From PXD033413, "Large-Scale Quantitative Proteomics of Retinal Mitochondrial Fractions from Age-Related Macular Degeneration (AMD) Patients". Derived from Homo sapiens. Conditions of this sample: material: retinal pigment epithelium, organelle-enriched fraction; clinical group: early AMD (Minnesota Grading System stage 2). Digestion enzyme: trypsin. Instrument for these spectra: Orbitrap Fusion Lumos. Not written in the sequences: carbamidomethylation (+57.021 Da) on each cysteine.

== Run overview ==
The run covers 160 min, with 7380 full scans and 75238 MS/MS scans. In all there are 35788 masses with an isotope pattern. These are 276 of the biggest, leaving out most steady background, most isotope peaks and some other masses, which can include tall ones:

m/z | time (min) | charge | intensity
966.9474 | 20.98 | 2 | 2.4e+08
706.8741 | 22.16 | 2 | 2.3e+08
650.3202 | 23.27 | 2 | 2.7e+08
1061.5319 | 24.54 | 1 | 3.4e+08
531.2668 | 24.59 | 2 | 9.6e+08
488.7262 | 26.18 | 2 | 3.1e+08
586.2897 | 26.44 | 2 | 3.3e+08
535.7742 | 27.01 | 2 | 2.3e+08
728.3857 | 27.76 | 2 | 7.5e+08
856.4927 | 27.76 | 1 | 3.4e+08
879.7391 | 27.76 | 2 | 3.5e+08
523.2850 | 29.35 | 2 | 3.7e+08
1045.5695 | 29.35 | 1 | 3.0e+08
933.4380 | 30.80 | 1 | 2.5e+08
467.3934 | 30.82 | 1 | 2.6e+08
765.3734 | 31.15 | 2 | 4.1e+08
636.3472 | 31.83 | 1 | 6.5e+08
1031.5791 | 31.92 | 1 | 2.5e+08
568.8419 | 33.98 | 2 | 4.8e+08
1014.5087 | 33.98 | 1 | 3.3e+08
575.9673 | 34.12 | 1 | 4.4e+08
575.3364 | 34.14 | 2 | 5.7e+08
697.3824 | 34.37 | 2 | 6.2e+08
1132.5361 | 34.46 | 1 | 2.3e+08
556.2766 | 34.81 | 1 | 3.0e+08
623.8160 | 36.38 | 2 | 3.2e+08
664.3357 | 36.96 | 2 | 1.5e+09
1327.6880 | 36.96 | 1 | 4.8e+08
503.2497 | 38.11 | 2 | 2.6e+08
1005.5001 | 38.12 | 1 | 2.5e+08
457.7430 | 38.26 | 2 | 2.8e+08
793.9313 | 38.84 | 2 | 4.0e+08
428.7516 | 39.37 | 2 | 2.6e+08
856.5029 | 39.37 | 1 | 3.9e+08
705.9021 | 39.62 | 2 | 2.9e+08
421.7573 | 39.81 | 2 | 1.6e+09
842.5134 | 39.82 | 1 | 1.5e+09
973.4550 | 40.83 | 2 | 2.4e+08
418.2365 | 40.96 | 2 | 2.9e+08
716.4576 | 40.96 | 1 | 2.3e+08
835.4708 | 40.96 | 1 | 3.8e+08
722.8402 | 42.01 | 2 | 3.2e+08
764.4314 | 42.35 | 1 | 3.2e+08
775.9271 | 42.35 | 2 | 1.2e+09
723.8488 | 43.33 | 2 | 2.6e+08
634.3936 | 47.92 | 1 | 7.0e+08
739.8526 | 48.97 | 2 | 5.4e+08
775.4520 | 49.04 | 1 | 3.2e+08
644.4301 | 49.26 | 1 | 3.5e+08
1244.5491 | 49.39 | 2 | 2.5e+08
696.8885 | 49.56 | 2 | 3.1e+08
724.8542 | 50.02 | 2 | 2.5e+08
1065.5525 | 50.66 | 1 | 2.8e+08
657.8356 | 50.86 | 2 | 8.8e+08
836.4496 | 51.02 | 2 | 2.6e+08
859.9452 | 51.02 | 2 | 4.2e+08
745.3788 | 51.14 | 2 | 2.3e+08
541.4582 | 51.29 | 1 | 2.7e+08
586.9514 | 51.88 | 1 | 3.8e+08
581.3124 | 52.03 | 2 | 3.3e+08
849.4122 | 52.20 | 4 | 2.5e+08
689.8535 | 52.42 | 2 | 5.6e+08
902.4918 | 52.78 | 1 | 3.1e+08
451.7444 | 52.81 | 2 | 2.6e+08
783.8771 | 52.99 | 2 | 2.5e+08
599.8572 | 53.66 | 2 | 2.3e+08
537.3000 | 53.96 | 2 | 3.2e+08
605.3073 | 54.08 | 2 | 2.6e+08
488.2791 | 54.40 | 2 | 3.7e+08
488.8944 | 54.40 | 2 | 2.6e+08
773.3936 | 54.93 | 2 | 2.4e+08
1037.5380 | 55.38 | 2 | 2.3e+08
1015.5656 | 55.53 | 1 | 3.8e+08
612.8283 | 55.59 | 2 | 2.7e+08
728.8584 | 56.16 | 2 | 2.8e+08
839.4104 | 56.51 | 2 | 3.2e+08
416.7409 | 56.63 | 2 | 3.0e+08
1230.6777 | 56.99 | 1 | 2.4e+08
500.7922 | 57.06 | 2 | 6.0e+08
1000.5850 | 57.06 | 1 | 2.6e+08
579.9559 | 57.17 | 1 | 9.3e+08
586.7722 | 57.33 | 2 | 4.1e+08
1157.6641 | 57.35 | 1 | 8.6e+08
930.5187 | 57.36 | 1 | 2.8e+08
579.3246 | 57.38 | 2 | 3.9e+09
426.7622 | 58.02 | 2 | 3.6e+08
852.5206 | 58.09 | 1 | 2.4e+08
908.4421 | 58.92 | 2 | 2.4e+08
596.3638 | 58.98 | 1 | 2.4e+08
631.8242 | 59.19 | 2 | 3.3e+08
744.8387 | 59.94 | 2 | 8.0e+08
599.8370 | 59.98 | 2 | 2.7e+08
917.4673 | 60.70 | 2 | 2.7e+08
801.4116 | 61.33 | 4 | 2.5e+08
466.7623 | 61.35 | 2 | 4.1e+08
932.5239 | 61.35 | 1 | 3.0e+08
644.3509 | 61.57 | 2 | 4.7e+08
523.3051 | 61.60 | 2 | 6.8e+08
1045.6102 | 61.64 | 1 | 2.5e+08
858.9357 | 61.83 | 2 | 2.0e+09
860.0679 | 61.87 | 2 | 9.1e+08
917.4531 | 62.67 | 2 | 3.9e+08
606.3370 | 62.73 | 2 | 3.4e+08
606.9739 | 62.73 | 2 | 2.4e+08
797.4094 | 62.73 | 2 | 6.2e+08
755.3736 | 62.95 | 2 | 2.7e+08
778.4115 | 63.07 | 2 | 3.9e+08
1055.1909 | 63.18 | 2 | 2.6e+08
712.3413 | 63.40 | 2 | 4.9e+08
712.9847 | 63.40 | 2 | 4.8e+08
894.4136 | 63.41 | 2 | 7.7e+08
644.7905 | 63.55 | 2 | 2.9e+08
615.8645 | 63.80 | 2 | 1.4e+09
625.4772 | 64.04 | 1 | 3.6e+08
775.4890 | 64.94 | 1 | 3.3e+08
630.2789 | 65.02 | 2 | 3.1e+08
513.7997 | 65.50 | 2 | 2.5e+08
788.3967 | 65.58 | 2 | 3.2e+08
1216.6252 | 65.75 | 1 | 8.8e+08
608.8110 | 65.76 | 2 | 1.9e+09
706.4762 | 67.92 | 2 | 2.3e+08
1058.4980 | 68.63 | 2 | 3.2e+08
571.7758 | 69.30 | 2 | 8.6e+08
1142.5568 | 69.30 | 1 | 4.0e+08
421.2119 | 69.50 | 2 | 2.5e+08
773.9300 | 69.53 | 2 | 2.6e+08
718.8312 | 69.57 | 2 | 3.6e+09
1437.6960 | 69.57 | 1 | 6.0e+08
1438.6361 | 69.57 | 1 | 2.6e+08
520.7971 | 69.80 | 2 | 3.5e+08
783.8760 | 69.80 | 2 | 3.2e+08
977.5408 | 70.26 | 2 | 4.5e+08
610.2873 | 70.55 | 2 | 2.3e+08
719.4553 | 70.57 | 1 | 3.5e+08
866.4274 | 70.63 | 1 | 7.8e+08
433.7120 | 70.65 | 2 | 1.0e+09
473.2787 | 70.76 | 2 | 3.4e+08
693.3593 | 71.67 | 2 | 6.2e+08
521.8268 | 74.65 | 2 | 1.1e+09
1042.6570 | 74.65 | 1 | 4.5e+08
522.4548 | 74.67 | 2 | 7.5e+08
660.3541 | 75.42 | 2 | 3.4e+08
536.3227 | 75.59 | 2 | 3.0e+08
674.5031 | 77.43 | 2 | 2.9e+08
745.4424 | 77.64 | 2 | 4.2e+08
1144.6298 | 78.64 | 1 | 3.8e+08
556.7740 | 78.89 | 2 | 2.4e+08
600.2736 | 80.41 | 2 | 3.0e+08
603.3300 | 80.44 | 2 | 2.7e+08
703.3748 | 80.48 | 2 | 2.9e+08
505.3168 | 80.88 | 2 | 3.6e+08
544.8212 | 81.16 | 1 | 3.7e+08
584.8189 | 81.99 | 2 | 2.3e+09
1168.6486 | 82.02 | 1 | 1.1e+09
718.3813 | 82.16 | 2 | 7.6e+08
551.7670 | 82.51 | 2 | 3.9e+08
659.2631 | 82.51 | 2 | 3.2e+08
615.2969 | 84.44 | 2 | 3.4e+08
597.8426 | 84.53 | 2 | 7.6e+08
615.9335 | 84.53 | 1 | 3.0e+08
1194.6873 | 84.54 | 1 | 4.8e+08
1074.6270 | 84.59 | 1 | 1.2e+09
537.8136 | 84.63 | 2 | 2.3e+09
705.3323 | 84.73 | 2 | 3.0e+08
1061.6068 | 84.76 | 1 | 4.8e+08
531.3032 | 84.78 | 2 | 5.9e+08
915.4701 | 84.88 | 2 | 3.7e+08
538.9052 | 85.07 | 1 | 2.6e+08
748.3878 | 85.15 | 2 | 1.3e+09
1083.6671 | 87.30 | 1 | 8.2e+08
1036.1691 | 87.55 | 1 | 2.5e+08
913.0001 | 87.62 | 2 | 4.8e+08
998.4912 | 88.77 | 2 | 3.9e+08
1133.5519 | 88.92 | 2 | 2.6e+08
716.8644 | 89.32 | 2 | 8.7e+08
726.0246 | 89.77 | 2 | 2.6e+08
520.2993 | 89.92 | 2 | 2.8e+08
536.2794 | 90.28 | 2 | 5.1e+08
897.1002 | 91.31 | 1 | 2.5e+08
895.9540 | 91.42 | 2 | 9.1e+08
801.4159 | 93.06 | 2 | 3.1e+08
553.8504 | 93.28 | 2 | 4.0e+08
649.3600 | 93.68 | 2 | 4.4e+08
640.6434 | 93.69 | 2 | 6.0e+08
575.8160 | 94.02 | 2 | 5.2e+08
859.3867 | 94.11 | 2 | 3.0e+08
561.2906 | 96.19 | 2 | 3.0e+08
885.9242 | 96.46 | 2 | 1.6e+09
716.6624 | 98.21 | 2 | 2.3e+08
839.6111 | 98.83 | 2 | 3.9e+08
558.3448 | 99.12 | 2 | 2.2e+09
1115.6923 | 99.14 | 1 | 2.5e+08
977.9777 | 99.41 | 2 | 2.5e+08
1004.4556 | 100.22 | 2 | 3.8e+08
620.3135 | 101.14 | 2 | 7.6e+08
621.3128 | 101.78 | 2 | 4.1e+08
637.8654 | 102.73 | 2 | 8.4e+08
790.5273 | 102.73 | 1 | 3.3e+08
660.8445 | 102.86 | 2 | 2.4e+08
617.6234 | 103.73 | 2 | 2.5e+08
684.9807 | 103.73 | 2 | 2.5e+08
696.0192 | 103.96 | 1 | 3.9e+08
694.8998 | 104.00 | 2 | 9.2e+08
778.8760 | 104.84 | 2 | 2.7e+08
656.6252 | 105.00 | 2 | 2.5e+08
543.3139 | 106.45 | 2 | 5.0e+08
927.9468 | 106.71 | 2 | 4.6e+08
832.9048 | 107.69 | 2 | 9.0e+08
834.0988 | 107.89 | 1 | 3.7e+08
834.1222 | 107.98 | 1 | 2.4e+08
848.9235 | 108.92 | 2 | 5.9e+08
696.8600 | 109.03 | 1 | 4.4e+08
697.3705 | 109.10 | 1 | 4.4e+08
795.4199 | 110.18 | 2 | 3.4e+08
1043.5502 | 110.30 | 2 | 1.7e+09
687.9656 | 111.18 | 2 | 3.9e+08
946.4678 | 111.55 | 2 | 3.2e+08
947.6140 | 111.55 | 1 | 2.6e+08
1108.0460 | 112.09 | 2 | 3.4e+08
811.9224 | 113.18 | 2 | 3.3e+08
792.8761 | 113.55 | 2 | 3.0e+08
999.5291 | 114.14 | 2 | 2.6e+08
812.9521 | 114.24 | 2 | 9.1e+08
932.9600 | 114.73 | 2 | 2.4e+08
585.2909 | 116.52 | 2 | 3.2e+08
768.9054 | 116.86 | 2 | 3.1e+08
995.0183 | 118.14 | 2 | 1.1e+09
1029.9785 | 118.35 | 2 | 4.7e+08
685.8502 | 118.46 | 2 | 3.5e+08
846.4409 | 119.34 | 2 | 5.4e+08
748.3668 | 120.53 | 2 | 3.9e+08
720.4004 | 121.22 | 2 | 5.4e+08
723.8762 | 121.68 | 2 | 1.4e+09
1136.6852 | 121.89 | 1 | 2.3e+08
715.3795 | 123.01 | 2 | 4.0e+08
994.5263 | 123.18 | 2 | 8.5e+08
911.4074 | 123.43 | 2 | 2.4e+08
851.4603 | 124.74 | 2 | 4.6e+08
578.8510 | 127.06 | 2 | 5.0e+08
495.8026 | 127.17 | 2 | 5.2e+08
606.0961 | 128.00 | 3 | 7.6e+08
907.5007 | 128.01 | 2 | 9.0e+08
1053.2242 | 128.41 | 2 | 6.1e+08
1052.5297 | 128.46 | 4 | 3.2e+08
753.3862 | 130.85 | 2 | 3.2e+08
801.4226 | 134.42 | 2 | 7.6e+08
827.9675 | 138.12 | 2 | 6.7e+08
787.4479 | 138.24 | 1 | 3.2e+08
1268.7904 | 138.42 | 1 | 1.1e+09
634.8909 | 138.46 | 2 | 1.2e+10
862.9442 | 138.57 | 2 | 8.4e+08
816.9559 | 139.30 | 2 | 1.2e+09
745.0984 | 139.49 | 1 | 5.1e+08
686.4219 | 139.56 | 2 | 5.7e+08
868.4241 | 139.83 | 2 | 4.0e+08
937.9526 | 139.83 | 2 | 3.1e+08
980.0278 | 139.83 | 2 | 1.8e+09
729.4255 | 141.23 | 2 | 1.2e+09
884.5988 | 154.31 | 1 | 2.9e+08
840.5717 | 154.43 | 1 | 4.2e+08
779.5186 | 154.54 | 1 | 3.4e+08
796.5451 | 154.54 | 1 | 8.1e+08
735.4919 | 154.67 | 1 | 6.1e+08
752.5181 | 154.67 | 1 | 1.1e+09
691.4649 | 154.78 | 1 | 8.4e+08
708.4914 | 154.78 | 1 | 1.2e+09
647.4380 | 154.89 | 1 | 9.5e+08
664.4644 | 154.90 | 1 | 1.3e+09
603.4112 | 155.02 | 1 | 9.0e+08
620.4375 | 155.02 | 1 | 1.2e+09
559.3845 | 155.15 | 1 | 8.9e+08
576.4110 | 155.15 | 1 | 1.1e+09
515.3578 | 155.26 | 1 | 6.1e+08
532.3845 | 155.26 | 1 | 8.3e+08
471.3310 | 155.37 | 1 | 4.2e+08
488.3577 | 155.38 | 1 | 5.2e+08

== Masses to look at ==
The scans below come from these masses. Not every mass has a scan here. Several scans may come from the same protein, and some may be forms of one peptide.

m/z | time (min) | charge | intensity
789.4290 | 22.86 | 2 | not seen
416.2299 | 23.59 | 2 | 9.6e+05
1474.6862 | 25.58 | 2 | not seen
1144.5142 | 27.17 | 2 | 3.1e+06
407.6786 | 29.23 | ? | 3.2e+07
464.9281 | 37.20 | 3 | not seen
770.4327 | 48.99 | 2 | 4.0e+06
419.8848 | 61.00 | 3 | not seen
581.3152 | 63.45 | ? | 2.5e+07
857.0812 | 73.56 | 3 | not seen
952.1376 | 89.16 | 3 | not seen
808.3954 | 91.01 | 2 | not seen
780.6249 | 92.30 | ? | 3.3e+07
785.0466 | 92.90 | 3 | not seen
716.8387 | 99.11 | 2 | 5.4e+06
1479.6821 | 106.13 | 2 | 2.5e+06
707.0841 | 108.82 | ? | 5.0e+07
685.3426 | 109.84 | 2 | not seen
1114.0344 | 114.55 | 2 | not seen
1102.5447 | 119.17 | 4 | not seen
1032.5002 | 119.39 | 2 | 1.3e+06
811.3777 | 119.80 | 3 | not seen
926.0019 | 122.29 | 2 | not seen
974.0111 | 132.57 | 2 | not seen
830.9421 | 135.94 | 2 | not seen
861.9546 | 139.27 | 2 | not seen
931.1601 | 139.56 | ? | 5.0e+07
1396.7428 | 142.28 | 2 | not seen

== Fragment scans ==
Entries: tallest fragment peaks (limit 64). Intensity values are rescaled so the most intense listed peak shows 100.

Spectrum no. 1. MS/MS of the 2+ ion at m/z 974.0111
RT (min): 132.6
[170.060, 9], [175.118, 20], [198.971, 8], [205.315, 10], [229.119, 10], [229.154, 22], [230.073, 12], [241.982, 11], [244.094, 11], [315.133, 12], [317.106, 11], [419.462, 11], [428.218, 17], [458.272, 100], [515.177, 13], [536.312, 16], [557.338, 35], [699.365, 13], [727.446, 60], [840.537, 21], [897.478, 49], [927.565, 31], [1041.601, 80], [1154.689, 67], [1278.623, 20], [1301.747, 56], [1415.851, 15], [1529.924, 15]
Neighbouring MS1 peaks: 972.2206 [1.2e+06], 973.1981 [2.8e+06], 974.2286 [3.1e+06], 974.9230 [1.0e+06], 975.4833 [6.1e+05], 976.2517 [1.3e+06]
Top hit: TDNSDLFINSIGIVPSVR, 0.99
Source protein: Prenylcysteine oxidase 1 (PCYOX1, Q9UHG3)
Assignments: y1 at 175.118, y4 at 458.272, y5 at 557.338, y7 at 727.446, y8 at 840.537, y9 at 927.565, y10 at 1041.601, y11 at 1154.689, y12 at 1301.747, b5-H2O at 515.177, internal-DL at 229.119

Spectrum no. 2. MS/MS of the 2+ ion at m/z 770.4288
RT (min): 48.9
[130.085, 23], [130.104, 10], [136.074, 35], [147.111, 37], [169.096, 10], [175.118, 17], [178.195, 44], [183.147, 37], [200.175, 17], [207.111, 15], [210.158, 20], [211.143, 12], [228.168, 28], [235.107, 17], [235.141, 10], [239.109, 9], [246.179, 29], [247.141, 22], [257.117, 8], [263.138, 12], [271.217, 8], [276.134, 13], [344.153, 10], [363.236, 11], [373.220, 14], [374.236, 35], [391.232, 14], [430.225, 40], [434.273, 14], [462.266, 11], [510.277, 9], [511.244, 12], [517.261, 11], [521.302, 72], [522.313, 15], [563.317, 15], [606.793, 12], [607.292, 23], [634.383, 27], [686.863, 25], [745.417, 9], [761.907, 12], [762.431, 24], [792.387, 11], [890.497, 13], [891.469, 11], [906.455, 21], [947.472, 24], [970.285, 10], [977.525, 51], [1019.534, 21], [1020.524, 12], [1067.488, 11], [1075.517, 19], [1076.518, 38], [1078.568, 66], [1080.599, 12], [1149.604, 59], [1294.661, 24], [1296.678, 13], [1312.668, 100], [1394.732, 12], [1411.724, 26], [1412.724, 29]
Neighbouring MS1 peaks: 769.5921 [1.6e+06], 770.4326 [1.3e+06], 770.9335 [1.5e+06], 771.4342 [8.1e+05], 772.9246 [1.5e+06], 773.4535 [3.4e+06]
Top hit: KVYATSQQIFGAVK, 0.99
Source protein: MICOS complex subunit MIC27 (APOOL, Q6UXV4)
Assignments: y1 at 147.111, y2 at 246.179, y4 at 374.236, y5 at 521.302, y6 at 634.383, y7 at 762.431, y8 at 890.497, y9 at 977.525, y10 at 1078.568, y11 at 1149.604, y12 at 1312.668, y13 at 1411.724, b2 at 228.168, b3 at 391.232, b4 at 462.266, b5 at 563.317, b8 at 906.455, b9 at 1019.534, b9 2+ at 510.277, b12 at 1294.661, y1-NH3 at 130.085, y7-NH3 at 745.417, y13-NH3 at 1394.732, b2-H2O at 210.158, b2-NH3 at 211.143, b3-H2O at 373.220, a2 at 200.175, a3 at 363.236, a4 at 434.273, p-NH3 2+ at 761.907, internal-YA-CO at 207.111, internal-YA at 235.107, internal-VY-CO at 235.141, internal-VY at 263.138, internal-SQQ at 344.153, imm Y at 136.074, y13 isotope at 1412.724

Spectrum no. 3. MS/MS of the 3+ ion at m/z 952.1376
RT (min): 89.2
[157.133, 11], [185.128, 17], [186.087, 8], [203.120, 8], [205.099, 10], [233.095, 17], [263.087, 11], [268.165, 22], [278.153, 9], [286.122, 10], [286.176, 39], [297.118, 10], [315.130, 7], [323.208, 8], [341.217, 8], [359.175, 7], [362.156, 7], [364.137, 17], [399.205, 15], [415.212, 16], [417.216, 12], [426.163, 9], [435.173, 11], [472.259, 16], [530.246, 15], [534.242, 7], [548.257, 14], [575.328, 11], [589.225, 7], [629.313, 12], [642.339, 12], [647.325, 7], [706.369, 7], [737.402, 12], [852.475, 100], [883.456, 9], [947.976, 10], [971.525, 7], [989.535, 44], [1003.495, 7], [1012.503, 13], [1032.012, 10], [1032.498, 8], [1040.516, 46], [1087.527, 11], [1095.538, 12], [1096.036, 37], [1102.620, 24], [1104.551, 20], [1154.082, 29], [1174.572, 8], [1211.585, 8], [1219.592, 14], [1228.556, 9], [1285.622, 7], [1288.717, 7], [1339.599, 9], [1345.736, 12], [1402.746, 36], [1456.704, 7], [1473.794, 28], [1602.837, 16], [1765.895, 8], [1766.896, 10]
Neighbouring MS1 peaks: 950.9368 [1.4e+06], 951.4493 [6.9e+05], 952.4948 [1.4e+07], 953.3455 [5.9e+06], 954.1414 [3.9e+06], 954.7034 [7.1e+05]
Top hit: LATMMVQGQEYEAGGSVIHPLNLHMK, 0.99
Source protein: Prenylcysteine oxidase 1 (PCYOX1, Q9UHG3)
Assignments: y2 at 278.153, y3 at 415.212, y5 at 642.339, y7 at 852.475, y8 at 989.535, y9 at 1102.620, y11 at 1288.717, y12 at 1345.736, y13 at 1402.746, y14 at 1473.794, y14 2+ at 737.402, y15 at 1602.837, y16 at 1765.895, y16 2+ at 883.456, y17 2+ at 947.976, y19 2+ at 1040.516, y20 2+ at 1104.551, y21 2+ at 1154.082, y22 2+ at 1219.592, b2 at 185.128, b3 at 286.176, b4 at 417.216, b5 at 548.257, b6 at 647.325, y18-NH3 2+ at 1003.495, y19-NH3 2+ at 1032.012, y20-H2O 2+ at 1095.538, y20-NH3 2+ at 1096.036, b3-H2O at 268.165, b4-H2O at 399.205, b5-H2O at 530.246, b6-H2O at 629.313, b23-H2O 2+ at 1211.585, a2 at 157.133, internal-QG at 186.087, internal-TM-CO at 205.099, internal-TM at 233.095, internal-MM at 263.087, internal-GQE-H2O at 297.118, internal-GQE at 315.130, internal-LNL at 341.217, internal-MVQ at 359.175, internal-MMV at 362.156, internal-TMM at 364.137, internal-ATMM at 435.173, internal-PLNLH at 575.328, internal-PLNLHM at 706.369, y16 isotope at 1766.896

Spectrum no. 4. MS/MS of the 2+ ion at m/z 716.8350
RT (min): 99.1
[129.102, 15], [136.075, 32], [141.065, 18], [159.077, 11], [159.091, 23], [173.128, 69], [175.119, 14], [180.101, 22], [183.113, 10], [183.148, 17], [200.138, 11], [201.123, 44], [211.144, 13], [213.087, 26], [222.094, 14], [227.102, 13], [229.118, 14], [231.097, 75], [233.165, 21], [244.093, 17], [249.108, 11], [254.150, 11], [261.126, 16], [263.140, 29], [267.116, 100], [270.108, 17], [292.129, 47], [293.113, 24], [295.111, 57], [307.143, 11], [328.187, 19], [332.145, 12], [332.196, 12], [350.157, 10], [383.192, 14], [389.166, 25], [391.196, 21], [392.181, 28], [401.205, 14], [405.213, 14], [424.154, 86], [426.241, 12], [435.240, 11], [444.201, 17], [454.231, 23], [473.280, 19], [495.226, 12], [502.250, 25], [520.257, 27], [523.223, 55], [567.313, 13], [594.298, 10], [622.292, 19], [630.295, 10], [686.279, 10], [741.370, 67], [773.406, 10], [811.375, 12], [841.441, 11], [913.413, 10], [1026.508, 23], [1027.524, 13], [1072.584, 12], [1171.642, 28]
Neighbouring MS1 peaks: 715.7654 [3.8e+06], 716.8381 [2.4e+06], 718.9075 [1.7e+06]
Top hit: MYEVVYQIGTET, 0.99
Source protein: Prenylcysteine oxidase 1 (PCYOX1, Q9UHG3)
Assignments: y2 at 249.108, y3 at 350.157, y5 at 520.257, b2 at 295.111, b3 at 424.154, b4 at 523.223, b5 at 622.292, b7 at 913.413, y2-H2O at 231.097, y3-H2O at 332.145, y4-H2O at 389.166, y5-H2O at 502.250, a2 at 267.116, a4 at 495.226, a5 at 594.298, internal-EVV at 328.187, internal-VYQ at 391.196, internal-YEV at 392.181, internal-IGTE at 401.205, internal-YQI at 405.213, imm Y at 136.075

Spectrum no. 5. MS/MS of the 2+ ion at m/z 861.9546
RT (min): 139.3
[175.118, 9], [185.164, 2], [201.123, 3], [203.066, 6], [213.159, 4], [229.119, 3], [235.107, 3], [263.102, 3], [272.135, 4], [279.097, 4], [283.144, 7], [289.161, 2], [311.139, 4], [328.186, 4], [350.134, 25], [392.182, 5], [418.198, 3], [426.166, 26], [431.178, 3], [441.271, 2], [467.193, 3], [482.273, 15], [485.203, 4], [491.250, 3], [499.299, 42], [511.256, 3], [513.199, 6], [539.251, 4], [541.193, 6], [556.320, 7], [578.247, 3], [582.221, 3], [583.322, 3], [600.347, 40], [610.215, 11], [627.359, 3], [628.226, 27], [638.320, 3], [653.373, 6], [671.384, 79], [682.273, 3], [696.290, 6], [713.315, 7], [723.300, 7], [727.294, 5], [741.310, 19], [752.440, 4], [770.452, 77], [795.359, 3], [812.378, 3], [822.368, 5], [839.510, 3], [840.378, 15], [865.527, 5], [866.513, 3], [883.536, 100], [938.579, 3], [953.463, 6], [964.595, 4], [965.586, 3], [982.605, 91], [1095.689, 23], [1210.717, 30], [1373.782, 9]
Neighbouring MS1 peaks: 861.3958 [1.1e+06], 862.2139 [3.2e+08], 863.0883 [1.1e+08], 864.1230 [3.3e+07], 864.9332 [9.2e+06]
Top hit: SDFYDIVLVATPLNR, 0.99
Source protein: Prenylcysteine oxidase 1 (PCYOX1, Q9UHG3)
Assignments: y1 at 175.118, y2 at 289.161, y4 at 499.299, y5 at 600.347, y6 at 671.384, y7 at 770.452, y8 at 883.536, y9 at 982.605, y10 at 1095.689, y11 at 1210.717, y12 at 1373.782, b2 at 203.066, b3 at 350.134, b4 at 513.199, b5 at 628.226, b6 at 741.310, b7 at 840.378, b8 at 953.463, y2-NH3 at 272.135, y4-NH3 at 482.273, y5-NH3 at 583.322, y6-H2O at 653.373, y7-H2O at 752.440, y8-H2O at 865.527, y8-NH3 at 866.513, y9-H2O at 964.595, y9-NH3 at 965.586, b5-H2O at 610.215, b6-H2O at 723.300, b7-H2O at 822.368, a4 at 485.203, a6 at 713.315, a7 at 812.378, internal-IV-CO at 185.164, internal-DI-CO at 201.123, internal-IV at 213.159, internal-DI at 229.119, internal-DF-CO at 235.107, internal-DF at 263.102, internal-YD at 279.097, internal-FY-CO at 283.144, internal-FY at 311.139, internal-DIV at 328.186, internal-YDI at 392.182, internal-DFY at 426.166, internal-DIVL at 441.271, internal-YDIV at 491.250, internal-FYDI at 539.251, internal-DFYD at 541.193

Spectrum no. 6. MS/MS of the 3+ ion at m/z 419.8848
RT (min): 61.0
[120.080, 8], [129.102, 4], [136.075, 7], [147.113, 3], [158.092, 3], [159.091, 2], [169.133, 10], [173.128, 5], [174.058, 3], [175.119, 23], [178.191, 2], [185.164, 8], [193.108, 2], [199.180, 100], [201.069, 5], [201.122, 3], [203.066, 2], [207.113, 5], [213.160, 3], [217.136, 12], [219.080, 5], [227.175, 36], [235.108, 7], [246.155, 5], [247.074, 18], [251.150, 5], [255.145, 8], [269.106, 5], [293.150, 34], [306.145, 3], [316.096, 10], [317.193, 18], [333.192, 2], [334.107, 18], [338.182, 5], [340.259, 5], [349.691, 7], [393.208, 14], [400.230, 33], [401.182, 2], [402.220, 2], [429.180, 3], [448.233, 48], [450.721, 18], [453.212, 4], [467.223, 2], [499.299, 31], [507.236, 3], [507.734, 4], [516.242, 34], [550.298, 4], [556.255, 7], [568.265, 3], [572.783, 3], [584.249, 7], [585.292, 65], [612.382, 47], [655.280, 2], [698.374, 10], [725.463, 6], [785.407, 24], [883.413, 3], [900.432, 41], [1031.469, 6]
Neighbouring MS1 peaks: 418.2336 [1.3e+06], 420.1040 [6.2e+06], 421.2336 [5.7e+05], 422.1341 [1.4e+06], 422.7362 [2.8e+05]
Top hit: LIMDSLHMAAR, 0.99
Source protein: Mitofusin-2 (MFN2, O95140)
Assignments: y1 at 175.119, y2 at 246.155, y3 at 317.193, y4 at 448.233, y5 at 585.292, y5 2+ at 293.150, y6 at 698.374, y6 2+ at 349.691, y7 at 785.407, y7 2+ at 393.208, y8 at 900.432, y8 2+ at 450.721, y9 at 1031.469, y9 2+ at 516.242, y10 2+ at 572.783, b2 at 227.175, y1-NH3 at 158.092, y5-NH3 at 568.265, y8-NH3 at 883.413, y9-H2O 2+ at 507.236, a2 at 199.180, internal-SL-CO at 173.128, internal-SL at 201.122, internal-DS at 203.066, internal-MD-CO at 219.080, internal-MD at 247.074, internal-LH at 251.150, internal-HM at 269.106, internal-MDS-H2O at 316.096, internal-MDS at 334.107, internal-SLH at 338.182, internal-DSLH at 453.212
Looks chimeric with: LLLVGAPR/2 at m/z 419.78, with b3 at 340.259, y4 at 400.230, y5 at 499.299, y6 at 612.382, y7 at 725.463

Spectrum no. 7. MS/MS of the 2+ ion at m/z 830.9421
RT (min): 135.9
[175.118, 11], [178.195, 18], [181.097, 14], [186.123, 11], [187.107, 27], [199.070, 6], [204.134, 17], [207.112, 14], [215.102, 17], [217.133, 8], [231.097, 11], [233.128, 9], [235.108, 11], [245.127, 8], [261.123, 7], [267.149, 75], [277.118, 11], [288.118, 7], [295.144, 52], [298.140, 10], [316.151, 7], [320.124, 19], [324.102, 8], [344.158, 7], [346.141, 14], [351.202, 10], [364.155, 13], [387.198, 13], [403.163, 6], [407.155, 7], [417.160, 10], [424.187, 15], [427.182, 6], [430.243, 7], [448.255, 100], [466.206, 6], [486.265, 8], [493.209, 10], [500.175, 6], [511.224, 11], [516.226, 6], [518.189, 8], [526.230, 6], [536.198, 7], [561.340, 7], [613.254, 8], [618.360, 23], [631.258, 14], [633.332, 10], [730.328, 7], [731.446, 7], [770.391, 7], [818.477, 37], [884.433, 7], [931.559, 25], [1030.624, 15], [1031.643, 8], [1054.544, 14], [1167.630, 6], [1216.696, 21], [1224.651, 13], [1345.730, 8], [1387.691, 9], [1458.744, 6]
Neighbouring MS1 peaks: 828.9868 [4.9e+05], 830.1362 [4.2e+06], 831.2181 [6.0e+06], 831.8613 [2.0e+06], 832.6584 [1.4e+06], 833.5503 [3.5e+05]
Top hit: DVTEGEVISLGLPFGK, 0.99
Source protein: Polypyrimidine tract-binding protein 1 (PTBP1, P26599)
Assignments: y2 at 204.134, y3 at 351.202, y4 at 448.255, y5 at 561.340, y6 at 618.360, y7 at 731.446, y8 at 818.477, y9 at 931.559, y10 at 1030.624, y12 at 1216.696, y13 at 1345.730, b2 at 215.102, b3 at 316.151, b6 at 631.258, b7 at 730.328, y2-H2O at 186.123, y4-H2O at 430.243, b3-H2O at 298.140, b4-H2O at 427.182, a2 at 187.107, internal-PF-CO at 217.133, internal-TE at 231.097, internal-PF at 245.127, internal-TEG at 288.118, internal-TEGE at 417.160

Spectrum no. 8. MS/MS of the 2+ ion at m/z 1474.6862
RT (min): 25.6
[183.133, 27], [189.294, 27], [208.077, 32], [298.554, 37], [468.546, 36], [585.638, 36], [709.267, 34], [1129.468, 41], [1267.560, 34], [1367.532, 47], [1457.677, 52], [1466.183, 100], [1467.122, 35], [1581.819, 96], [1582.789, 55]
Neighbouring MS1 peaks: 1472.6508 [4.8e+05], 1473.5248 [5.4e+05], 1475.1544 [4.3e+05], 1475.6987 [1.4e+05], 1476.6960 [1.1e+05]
Top hit: VPEGEEACGEAHTPPAVHSNHAPVTQAR, 0.60
Source protein: Vasorin (VASN, Q6EMK4), if the peptide is right
Assignments: y15 at 1581.819, b11 at 1129.468, b13 at 1367.532, p-NH3 2+ at 1466.183

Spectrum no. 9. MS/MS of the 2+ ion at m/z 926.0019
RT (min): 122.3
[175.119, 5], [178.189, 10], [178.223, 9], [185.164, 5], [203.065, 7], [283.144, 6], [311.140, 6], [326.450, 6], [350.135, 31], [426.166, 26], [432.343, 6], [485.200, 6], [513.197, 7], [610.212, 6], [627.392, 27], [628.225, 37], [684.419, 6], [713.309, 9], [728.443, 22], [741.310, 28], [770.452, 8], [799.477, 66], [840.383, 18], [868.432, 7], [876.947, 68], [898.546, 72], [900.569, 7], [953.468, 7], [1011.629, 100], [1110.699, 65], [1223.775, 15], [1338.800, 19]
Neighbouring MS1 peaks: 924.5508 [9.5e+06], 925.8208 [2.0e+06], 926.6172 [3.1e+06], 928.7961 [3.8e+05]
Compared with scan 5, the neutral mass is about 128.09 Da heavier. Recurring here: that scan's b2, b3, b4, b5, b6, b7 and b8. Shifted by that mass: that scan's y4 to 627.392 (y5 here), y5 to 728.443 (y6 here), y6 to 799.477 (y7 here), y7 to 898.546 (y8 here), y8 to 1011.629 (y9 here).
Top hit: SDFYDIVLVATPLNRK, 0.99
Source protein: Prenylcysteine oxidase 1 (PCYOX1, Q9UHG3)
Assignments: y5 at 627.392, y6 at 728.443, y7 at 799.477, y8 at 898.546, y9 at 1011.629, y10 at 1110.699, y11 at 1223.775, y12 at 1338.800, b2 at 203.065, b3 at 350.135, b4 at 513.197, b5 at 628.225, b6 at 741.310, b7 at 840.383, b8 at 953.468, b5-H2O at 610.212, a4 at 485.200, a6 at 713.309, internal-FY-CO at 283.144, internal-FY at 311.140, internal-DFY at 426.166

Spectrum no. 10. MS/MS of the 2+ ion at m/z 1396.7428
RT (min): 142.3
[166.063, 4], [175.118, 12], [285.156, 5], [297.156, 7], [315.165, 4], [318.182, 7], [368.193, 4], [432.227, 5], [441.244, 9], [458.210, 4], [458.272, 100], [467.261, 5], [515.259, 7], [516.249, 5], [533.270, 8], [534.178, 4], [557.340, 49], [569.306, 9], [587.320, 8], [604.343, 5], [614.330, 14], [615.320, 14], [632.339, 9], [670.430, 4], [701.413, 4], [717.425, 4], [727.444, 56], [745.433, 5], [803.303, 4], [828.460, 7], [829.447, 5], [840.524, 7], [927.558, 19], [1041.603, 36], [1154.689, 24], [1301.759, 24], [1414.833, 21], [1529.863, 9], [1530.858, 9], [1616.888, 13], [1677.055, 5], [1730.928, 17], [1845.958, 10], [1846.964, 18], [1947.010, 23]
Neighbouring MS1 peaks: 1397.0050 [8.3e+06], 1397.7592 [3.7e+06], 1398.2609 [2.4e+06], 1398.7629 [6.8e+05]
Compared with scan 1, the neutral mass is about 845.46 Da heavier. Recurring here: that scan's y4, y5, y7, y8, y9, y10, y11 and y12.
Top hit: FGLNTVLTTDNSDLFINSIGIVPSVR, 0.99
Source protein: Prenylcysteine oxidase 1 (PCYOX1, Q9UHG3)
Assignments: y1 at 175.118, y4 at 458.272, y5 at 557.340, y6 at 670.430, y7 at 727.444, y8 at 840.524, y9 at 927.558, y10 at 1041.603, y11 at 1154.689, y12 at 1301.759, y13 at 1414.833, y14 at 1529.863, y15 at 1616.888, y16 at 1730.928, y17 at 1845.958, y18 at 1947.010, b3 at 318.182, b4 at 432.227, b5 at 533.270, b6 at 632.339, b7 at 745.433, y4-NH3 at 441.244, b5-H2O at 515.259, b5-NH3 at 516.249, b6-H2O at 614.330, b6-NH3 at 615.320, b8-H2O at 828.460, b8-NH3 at 829.447, a6 at 604.343, a7 at 717.425, internal-GLN at 285.156, internal-NTV-H2O at 297.156, internal-NTV at 315.165, y14 isotope at 1530.858, y17 isotope at 1846.964

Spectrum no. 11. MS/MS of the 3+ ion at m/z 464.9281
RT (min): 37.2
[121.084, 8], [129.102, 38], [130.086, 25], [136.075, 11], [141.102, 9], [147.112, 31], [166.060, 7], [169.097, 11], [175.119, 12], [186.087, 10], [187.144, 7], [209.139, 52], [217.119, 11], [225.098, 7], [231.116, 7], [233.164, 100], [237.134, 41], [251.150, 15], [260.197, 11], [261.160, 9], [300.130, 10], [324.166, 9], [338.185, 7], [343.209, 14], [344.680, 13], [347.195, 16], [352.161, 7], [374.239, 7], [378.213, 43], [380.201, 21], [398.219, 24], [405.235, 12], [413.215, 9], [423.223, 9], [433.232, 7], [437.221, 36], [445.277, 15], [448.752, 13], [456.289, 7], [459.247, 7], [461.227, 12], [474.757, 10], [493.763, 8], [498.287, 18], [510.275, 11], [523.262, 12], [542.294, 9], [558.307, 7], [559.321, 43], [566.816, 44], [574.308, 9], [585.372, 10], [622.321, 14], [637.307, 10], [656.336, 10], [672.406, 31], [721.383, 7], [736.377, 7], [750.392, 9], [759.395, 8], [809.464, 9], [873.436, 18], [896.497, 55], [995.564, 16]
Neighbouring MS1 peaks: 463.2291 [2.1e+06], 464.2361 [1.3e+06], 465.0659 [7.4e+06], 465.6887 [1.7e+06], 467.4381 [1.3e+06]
Top hit: FIHVSHLNANIK, 0.99
Source protein: NADH dehydrogenase [ubiquinone] 1 alpha subcomplex subunit 9, mitochondrial (NDUFA9, Q16795)
Assignments: y1 at 147.112, y2 at 260.197, y3 at 374.239, y4 at 445.277, y5 at 559.321, y6 at 672.406, y7 at 809.464, y7 2+ at 405.235, y8 at 896.497, y8 2+ at 448.752, y9 at 995.564, y9 2+ at 498.287, y10 2+ at 566.816, y10 3+ at 378.213, b2 at 261.160, b3 at 398.219, b6 at 721.383, b8 2+ at 474.757, b9 2+ at 510.275, y1-H2O at 129.102, y1-NH3 at 130.086, y5-NH3 at 542.294, y10-NH3 2+ at 558.307, a2 at 233.164, internal-NA at 186.087, internal-HV-CO at 209.139, internal-SH at 225.098, internal-HV at 237.134, internal-IH at 251.150, internal-NAN at 300.130, internal-HVS at 324.166, internal-SHL at 338.185, internal-LNAN at 413.215, internal-HVSH at 461.227

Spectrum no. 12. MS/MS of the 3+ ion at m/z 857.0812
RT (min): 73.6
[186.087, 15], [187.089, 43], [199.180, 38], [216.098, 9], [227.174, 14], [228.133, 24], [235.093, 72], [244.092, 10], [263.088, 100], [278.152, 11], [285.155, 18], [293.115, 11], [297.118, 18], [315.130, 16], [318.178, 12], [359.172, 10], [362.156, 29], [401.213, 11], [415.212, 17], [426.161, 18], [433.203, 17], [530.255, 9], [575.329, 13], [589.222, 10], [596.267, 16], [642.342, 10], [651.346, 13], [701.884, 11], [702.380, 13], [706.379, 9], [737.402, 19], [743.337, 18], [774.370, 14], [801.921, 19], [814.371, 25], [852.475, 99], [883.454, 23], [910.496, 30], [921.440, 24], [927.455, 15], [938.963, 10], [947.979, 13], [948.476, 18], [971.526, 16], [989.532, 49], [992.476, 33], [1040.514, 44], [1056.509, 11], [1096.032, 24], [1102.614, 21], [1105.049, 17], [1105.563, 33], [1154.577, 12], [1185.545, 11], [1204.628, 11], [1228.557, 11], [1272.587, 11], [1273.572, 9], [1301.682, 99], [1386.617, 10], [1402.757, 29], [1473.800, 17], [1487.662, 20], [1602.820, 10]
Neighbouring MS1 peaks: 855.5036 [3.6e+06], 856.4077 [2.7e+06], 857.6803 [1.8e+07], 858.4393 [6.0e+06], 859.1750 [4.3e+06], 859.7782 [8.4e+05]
Compared with scan 3, this peptide measures about 285.17 Da lighter. The peaks in common include scan 3's y8, y9, y13, y14, y14 2+, y16 2+, y17 2+ and y19 2+. Moved by the same mass: scan 3's b5 to 263.088 (b2 here), b6 to 362.156 (b3 here).
Top hit: MMVQGQEYEAGGSVIHPLNLHMK, 0.99
Source protein: Prenylcysteine oxidase 1 (PCYOX1, Q9UHG3)
Assignments: y2 at 278.152, y3 at 415.212, y5 at 642.342, y7 at 852.475, y8 at 989.532, y9 at 1102.614, y13 at 1402.757, y13 2+ at 701.884, y14 at 1473.800, y14 2+ at 737.402, y15 2+ at 801.921, y16 2+ at 883.454, y17 2+ at 947.979, y19 2+ at 1040.514, b2 at 263.088, b3 at 362.156, y17-H2O 2+ at 938.963, y20-NH3 2+ at 1096.032, a2 at 235.093, internal-QG at 186.087, internal-VQ at 228.133, internal-EY at 293.115, internal-GQE-H2O at 297.118, internal-GQE at 315.130, internal-MVQ at 359.172, internal-PLNLH at 575.329, y13 2+ isotope at 702.380, y17 2+ isotope at 948.476
Looks chimeric with: VANEPVLAFTQGSPER/2 at m/z 857.94, with b3 at 285.155, y3 at 401.213, y7 at 774.370, y8 at 921.440, y9 at 992.476, y10 at 1105.563, y11 at 1204.628, y12 at 1301.682

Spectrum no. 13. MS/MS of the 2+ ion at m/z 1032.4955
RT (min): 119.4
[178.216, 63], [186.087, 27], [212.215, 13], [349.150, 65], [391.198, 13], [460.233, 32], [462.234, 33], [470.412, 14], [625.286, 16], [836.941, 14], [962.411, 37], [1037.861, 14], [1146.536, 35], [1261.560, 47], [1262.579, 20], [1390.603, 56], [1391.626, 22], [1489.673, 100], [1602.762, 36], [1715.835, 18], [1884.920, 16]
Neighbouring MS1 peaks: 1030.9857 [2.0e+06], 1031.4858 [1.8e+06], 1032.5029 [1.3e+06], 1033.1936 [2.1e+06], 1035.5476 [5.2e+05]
Top hit: ANYLIVEDAICNEVGPMR, 0.99
Source protein: Probable C-mannosyltransferase DPY19L4 (DPY19L4, Q7Z388)
Assignments: y4 at 460.233, y8 at 962.411, y10 at 1146.536, y11 at 1261.560, y12 at 1390.603, y13 at 1489.673, y14 at 1602.762, y15 at 1715.835, b2 at 186.087, b3 at 349.150, b4 at 462.234, internal-NYL at 391.198

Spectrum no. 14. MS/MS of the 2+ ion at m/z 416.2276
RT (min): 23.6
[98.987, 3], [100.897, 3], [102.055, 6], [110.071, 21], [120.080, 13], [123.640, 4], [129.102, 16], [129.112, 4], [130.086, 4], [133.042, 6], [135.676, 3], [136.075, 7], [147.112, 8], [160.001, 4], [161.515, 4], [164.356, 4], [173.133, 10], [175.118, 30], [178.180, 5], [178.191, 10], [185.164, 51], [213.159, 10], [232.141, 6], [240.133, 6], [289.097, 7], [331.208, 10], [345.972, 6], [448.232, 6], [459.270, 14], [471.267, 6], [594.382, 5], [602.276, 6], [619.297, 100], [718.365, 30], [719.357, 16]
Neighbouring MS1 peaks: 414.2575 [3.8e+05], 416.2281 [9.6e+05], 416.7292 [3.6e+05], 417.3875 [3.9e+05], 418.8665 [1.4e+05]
Top hit: IVCQVGR, 0.99
Source protein: Integrin alpha-V (ITGAV, P06756)
Assignments: y1 at 175.118, y2 at 232.141, y3 at 331.208, y4 at 459.270, y5 at 619.297, y6 at 718.365, b2 at 213.159, y5-NH3 at 602.276, a2 at 185.164, internal-CQ at 289.097, imm R at 129.112, imm C(cam) at 133.042

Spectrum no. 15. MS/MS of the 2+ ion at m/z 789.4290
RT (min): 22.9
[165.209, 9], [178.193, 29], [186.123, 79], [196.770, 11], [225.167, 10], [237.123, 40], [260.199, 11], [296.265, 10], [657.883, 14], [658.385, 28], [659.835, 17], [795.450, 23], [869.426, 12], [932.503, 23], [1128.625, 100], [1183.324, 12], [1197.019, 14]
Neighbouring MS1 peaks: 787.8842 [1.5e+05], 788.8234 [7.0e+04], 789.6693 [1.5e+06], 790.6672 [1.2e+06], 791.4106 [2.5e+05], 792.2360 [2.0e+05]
Top hit: TYGKPVHHGVNQLK, 0.90
Source protein: Large ribosomal subunit protein eL15 (RPL15, P61313)
Assignments: y2 at 260.199, y6 at 658.385, y7 at 795.450, y8 at 932.503, y10 at 1128.625, b12 2+ at 659.835, a2 at 237.123, internal-GK at 186.123

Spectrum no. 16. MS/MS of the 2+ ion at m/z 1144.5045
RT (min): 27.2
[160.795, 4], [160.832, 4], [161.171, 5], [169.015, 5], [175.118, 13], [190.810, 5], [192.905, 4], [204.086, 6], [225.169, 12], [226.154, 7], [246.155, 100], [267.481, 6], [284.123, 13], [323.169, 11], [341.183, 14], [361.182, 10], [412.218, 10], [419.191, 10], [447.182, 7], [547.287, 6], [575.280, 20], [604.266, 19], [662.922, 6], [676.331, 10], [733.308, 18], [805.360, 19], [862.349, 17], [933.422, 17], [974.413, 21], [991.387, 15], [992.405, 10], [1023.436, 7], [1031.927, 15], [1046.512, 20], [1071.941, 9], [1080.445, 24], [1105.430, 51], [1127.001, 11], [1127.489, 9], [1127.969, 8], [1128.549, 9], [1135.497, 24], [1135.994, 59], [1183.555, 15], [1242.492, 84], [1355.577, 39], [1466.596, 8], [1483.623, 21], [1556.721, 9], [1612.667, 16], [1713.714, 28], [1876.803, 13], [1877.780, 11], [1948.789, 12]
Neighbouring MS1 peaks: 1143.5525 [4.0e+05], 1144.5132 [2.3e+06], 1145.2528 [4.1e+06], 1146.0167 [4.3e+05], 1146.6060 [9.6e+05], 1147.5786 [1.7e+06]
Top hit: KPDAYTEQLHNEEENEDAR, 0.99
Source protein: Proton-transporting V-type ATPase complex assembly regulator TMEM9 (TMEM9, Q9P0T7)
Assignments: y1 at 175.118, y2 at 246.155, y3 at 361.182, y5 at 604.266, y6 at 733.308, y7 at 862.349, y8 at 991.387, y9 at 1105.430, y10 at 1242.492, y11 at 1355.577, y12 at 1483.623, y13 at 1612.667, y14 at 1713.714, y15 at 1876.803, y16 2+ at 974.413, y17 2+ at 1031.927, y18 2+ at 1080.445, b2 at 226.154, b3 at 341.183, b4 at 412.218, b5 at 575.280, b6 at 676.331, b7 at 805.360, b8 at 933.422, b9 at 1046.512, b10 at 1183.555, y12-NH3 at 1466.596, y18-NH3 2+ at 1071.941, b3-H2O at 323.169, a5 at 547.287, p-H2O 2+ at 1135.497, p-NH3 2+ at 1135.994, internal-PDA at 284.123, internal-PDAY at 447.182

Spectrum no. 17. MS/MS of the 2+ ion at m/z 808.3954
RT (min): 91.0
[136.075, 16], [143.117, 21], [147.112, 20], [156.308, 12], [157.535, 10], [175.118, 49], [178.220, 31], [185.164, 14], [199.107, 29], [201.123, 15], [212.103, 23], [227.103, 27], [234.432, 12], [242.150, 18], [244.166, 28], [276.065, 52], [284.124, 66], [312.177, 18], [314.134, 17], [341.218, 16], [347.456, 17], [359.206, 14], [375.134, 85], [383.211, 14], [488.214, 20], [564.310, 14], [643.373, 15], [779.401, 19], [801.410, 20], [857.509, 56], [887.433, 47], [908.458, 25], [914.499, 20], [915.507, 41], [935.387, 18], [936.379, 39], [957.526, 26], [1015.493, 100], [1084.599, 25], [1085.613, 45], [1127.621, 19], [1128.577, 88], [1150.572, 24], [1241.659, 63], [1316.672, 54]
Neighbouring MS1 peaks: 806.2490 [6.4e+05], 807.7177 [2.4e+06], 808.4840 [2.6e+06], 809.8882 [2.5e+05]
Top hit: DCVLLQEDFLAHR, 0.99
Source protein: Uncharacterized protein KIAA2013 (KIAA2013, Q8IYS2)
Assignments: y1 at 175.118, y2 at 312.177, y3 at 383.211, y5 at 643.373, y7 at 887.433, y8 at 1015.493, y9 at 1128.577, y10 at 1241.659, b2 at 276.065, b3 at 375.134, b4 at 488.214

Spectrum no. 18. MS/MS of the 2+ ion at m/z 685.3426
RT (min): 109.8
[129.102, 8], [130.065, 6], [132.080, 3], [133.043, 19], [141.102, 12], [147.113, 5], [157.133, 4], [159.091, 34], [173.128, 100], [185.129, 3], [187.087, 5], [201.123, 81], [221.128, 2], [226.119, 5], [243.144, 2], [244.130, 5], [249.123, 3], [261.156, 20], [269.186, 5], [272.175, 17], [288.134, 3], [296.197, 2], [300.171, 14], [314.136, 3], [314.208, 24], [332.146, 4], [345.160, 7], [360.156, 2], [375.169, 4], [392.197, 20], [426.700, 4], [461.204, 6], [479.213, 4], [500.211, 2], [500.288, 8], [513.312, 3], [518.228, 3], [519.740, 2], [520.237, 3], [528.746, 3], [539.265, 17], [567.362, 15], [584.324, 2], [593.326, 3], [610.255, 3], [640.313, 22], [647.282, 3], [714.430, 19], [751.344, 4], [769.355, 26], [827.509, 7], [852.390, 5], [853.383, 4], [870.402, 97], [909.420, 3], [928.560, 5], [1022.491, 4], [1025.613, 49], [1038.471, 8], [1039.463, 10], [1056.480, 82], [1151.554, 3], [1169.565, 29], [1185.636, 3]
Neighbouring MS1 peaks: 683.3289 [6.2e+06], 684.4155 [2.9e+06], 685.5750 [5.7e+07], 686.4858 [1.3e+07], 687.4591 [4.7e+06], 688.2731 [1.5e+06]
Top hit: SLLWTETFMNK, 0.99
Source protein: Integrin alpha-V (ITGAV, P06756)
Assignments: y1 at 147.113, y2 at 261.156, y3 at 392.197, y4 at 539.265, y5 at 640.313, y6 at 769.355, y7 at 870.402, y8 at 1056.480, y8 2+ at 528.746, y9 at 1169.565, b2 at 201.123, b3 at 314.208, b4 at 500.288, y1-H2O at 129.102, y2-H2O at 243.144, y2-NH3 at 244.130, y3-NH3 at 375.169, y6-H2O at 751.344, y7-H2O at 852.390, y7-NH3 at 853.383, y7-H2O 2+ at 426.700, y8-H2O at 1038.471, y8-NH3 at 1039.463, y8-H2O 2+ at 519.740, y8-NH3 2+ at 520.237, y9-H2O at 1151.554, b3-H2O at 296.197, a2 at 173.128, internal-TF-CO at 221.128, internal-TF at 249.123, internal-LW-CO at 272.175, internal-WT at 288.134, internal-LW at 300.171, internal-TET-H2O at 314.136, internal-TET at 332.146, internal-TETF at 479.213, internal-WTET at 518.228, imm W at 159.091
Looks chimeric with: ALCPTIFPVVPR/2 at m/z 685.39, with b2 at 185.129, b3 at 345.160, y5 at 567.362, y6 at 714.430, y7 at 827.509, y8 at 928.560, y9 at 1025.613

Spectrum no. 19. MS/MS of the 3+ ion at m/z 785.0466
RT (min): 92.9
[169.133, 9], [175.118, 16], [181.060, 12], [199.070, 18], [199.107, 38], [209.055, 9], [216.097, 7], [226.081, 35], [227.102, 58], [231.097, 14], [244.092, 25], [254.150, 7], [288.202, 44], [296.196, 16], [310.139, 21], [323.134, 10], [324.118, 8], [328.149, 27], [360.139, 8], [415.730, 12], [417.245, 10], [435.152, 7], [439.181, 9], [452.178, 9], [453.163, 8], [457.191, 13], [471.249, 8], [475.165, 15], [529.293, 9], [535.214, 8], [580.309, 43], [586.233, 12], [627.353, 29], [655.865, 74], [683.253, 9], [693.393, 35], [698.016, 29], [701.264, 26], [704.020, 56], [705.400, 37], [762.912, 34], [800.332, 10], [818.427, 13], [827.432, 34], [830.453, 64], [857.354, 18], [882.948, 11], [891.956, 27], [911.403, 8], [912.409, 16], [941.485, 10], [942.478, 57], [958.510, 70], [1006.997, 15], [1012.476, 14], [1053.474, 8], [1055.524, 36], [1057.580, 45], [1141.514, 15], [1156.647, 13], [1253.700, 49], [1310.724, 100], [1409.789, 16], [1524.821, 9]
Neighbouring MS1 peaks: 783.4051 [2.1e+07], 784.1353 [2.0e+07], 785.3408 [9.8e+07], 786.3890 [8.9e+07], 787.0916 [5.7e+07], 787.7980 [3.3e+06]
Top hit: ENPETEEDVGPVVQHIYELR, 0.99
Source protein: Integrin alpha-V (ITGAV, P06756)
Assignments: y1 at 175.118, y2 at 288.202, y3 at 417.245, y4 at 580.309, y5 at 693.393, y6 at 830.453, y6 2+ at 415.730, y7 at 958.510, y8 at 1057.580, y8 2+ at 529.293, y9 at 1156.647, y10 at 1253.700, y10 2+ at 627.353, y11 at 1310.724, y11 2+ at 655.865, y12 at 1409.789, y12 2+ at 705.400, y13 at 1524.821, y13 2+ at 762.912, y14 2+ at 827.432, y15 2+ at 891.956, y16 2+ at 942.478, y17 2+ at 1006.997, y18 2+ at 1055.524, y18 3+ at 704.020, b2 at 244.092, y7-NH3 at 941.485, y7-NH3 2+ at 471.249, y14-H2O 2+ at 818.427, y15-H2O 2+ at 882.948, b2-H2O at 226.081, b3-H2O at 323.134, b3-NH3 at 324.118, b4-H2O at 452.178, b4-NH3 at 453.163, b6-NH3 at 683.253, a2 at 216.097, internal-PE-CO at 199.107, internal-PE at 227.102, internal-ET at 231.097, internal-VGP at 254.150, internal-PVV at 296.196, internal-PET-H2O at 310.139, internal-PET at 328.149, internal-ETE at 360.139, internal-PETE at 457.191, internal-TEED at 475.165, internal-PETEE at 586.233, internal-PETEED at 701.264

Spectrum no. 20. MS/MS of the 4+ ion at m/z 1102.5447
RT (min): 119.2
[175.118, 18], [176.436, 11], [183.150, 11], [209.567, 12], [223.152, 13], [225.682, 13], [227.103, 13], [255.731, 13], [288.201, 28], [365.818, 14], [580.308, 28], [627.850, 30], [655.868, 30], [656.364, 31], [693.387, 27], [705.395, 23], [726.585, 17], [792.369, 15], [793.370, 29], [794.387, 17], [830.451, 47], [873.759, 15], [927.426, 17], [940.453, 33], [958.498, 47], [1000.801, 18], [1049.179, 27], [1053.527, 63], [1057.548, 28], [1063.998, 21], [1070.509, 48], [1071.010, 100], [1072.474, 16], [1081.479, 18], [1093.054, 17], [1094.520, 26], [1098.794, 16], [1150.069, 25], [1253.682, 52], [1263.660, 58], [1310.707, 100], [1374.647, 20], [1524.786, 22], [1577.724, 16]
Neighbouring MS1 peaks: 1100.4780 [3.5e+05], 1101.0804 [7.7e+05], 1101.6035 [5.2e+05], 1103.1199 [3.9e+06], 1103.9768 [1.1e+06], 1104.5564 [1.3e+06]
Top hit: unidentified

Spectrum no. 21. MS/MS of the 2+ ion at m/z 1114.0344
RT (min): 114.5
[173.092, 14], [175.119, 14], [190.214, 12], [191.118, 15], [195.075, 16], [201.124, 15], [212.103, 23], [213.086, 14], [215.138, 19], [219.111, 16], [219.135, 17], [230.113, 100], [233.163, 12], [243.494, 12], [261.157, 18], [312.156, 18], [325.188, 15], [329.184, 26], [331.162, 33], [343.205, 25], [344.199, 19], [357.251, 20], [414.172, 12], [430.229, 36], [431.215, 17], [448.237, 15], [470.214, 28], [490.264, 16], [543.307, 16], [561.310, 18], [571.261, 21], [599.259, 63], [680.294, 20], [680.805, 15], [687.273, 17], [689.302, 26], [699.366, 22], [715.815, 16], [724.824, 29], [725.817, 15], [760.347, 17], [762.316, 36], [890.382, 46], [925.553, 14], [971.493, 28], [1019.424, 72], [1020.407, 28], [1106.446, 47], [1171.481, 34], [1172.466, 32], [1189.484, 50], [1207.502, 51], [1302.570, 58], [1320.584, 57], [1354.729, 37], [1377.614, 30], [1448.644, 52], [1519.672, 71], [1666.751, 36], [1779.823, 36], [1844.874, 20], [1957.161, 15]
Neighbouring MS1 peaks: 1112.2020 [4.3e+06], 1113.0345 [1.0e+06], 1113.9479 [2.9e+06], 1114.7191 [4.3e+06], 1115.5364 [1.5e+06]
Top hit: GQFHEYQESTIGAAFLTQTV, 0.99
Source protein: Ras-related protein Rab-5C (RAB5C, P51148)
Assignments: y2 at 219.135, y4 at 448.237, b4 at 470.214, b5 at 599.259, b6 at 762.316, b7 at 890.382, b8 at 1019.424, b9 at 1106.446, b10 at 1207.502, b11 at 1320.584, b12 at 1377.614, b12 2+ at 689.302, b13 at 1448.644, b13 2+ at 724.824, b14 at 1519.672, b14 2+ at 760.347, b15 at 1666.751, b16 at 1779.823, y2-H2O at 201.124, y3-H2O at 329.184, y4-H2O at 430.229, y4-NH3 at 431.215, y5-H2O at 543.307, b10-H2O at 1189.484, b11-H2O at 1302.570, b12-H2O 2+ at 680.294, b12-NH3 2+ at 680.805, b13-H2O 2+ at 715.815, a5 at 571.261, internal-AF-CO at 191.118, internal-TQ-H2O at 212.103, internal-TI at 215.138, internal-AF at 219.111, internal-TQ at 230.113, internal-FL-CO at 233.163, internal-FL at 261.157, internal-TQT at 331.162, internal-FLTQ at 490.264

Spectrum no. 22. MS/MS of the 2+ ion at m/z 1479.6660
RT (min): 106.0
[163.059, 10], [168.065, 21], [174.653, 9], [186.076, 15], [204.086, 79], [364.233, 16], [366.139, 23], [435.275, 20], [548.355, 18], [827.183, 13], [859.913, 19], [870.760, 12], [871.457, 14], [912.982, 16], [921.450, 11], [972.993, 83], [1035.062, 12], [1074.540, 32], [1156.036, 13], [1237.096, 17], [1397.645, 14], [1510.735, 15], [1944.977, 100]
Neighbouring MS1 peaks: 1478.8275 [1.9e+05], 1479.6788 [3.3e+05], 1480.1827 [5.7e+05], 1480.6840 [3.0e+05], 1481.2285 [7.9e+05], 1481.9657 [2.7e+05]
Top hit: LLHALGGDDFLGMLN(+1216.42)R, 0.90
Source protein: Prenylcysteine oxidase 1 (PCYOX1, Q9UHG3)
Assignments: b3 at 364.233, b4 at 435.275, b5 at 548.355, HexNAc-2H2O at 168.065, HexNAc-H2O at 186.076, HexNAc at 204.086, HexHexNAc at 366.139, Y0 2+ at 871.457, Y1 2+ at 972.993, Y2 2+ at 1074.540, Y1 at 1944.977

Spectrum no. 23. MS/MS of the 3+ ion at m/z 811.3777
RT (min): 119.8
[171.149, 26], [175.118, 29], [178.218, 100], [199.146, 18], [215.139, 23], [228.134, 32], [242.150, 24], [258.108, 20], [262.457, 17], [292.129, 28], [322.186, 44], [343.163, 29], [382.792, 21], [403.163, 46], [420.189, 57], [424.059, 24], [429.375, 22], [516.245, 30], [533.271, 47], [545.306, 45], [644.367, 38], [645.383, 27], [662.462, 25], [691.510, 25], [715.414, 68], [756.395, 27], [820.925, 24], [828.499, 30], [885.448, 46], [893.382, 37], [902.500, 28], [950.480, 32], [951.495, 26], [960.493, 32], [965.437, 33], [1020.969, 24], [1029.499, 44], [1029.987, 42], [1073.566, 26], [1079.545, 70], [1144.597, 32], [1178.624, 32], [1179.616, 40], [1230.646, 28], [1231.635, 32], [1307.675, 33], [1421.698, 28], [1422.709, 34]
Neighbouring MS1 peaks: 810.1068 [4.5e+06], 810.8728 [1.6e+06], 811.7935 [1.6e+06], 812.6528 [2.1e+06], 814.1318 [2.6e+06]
Top hit: GGLM(+15.99)QCEELIAYLRDESEFR, 0.90
Source protein: Integrin alpha-V (ITGAV, P06756)
Assignments: y1 at 175.118, y2 at 322.186, y12 2+ at 756.395, y13 2+ at 820.925, y14 2+ at 885.448, y15 2+ at 965.437, y16 2+ at 1029.499, b3 at 228.134, y16-NH3 2+ at 1020.969

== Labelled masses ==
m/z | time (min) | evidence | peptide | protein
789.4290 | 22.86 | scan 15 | TYGKPVHHGVNQLK | RPL15
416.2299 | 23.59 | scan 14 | IVCQVGR | ITGAV
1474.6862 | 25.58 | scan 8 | VPEGEEACGEAHTPPAVHSNHAPVTQAR (uncertain) | VASN, if the peptide is right
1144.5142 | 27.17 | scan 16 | KPDAYTEQLHNEEENEDAR | TMEM9
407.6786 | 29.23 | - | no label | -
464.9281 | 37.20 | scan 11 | FIHVSHLNANIK | NDUFA9
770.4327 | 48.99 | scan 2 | KVYATSQQIFGAVK | APOOL
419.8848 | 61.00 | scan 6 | LIMDSLHMAAR | MFN2
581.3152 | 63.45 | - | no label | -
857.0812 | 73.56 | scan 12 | MMVQGQEYEAGGSVIHPLNLHMK | PCYOX1
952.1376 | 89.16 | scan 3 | LATMMVQGQEYEAGGSVIHPLNLHMK | PCYOX1
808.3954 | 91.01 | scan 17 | DCVLLQEDFLAHR | KIAA2013
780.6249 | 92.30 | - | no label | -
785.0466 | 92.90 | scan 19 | ENPETEEDVGPVVQHIYELR | ITGAV
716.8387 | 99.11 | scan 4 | MYEVVYQIGTET | PCYOX1
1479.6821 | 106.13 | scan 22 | LLHALGGDDFLGMLN(+1216.42)R | PCYOX1
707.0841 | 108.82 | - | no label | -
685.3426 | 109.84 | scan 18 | SLLWTETFMNK | ITGAV
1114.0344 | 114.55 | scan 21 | GQFHEYQESTIGAAFLTQTV | RAB5C
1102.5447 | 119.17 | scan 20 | no label | -
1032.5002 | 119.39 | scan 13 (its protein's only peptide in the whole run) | ANYLIVEDAICNEVGPMR | DPY19L4 (rests on one peptide)
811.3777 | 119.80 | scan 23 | GGLM(+15.99)QCEELIAYLRDESEFR | ITGAV
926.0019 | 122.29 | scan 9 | SDFYDIVLVATPLNRK | PCYOX1
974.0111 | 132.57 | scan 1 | TDNSDLFINSIGIVPSVR | PCYOX1
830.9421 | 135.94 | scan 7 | DVTEGEVISLGLPFGK | PTBP1
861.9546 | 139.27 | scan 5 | SDFYDIVLVATPLNR | PCYOX1
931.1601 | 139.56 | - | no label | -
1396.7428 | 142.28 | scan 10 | FGLNTVLTTDNSDLFINSIGIVPSVR | PCYOX1

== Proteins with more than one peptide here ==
- Scans 1, 3, 4, 5, 9, 10, 12 and 22: 8 peptides of Prenylcysteine oxidase 1 (PCYOX1, Q9UHG3). These scans cover residues 75-100, 182-197, 292-303, 305-320 and 365-390 of its 505 residues.
- Scans 14, 18, 19 and 23: 4 peptides of Integrin alpha-V (ITGAV, P06756). These scans cover residues 560-579, 794-813, 912-918 and 931-941 of its 1048 residues.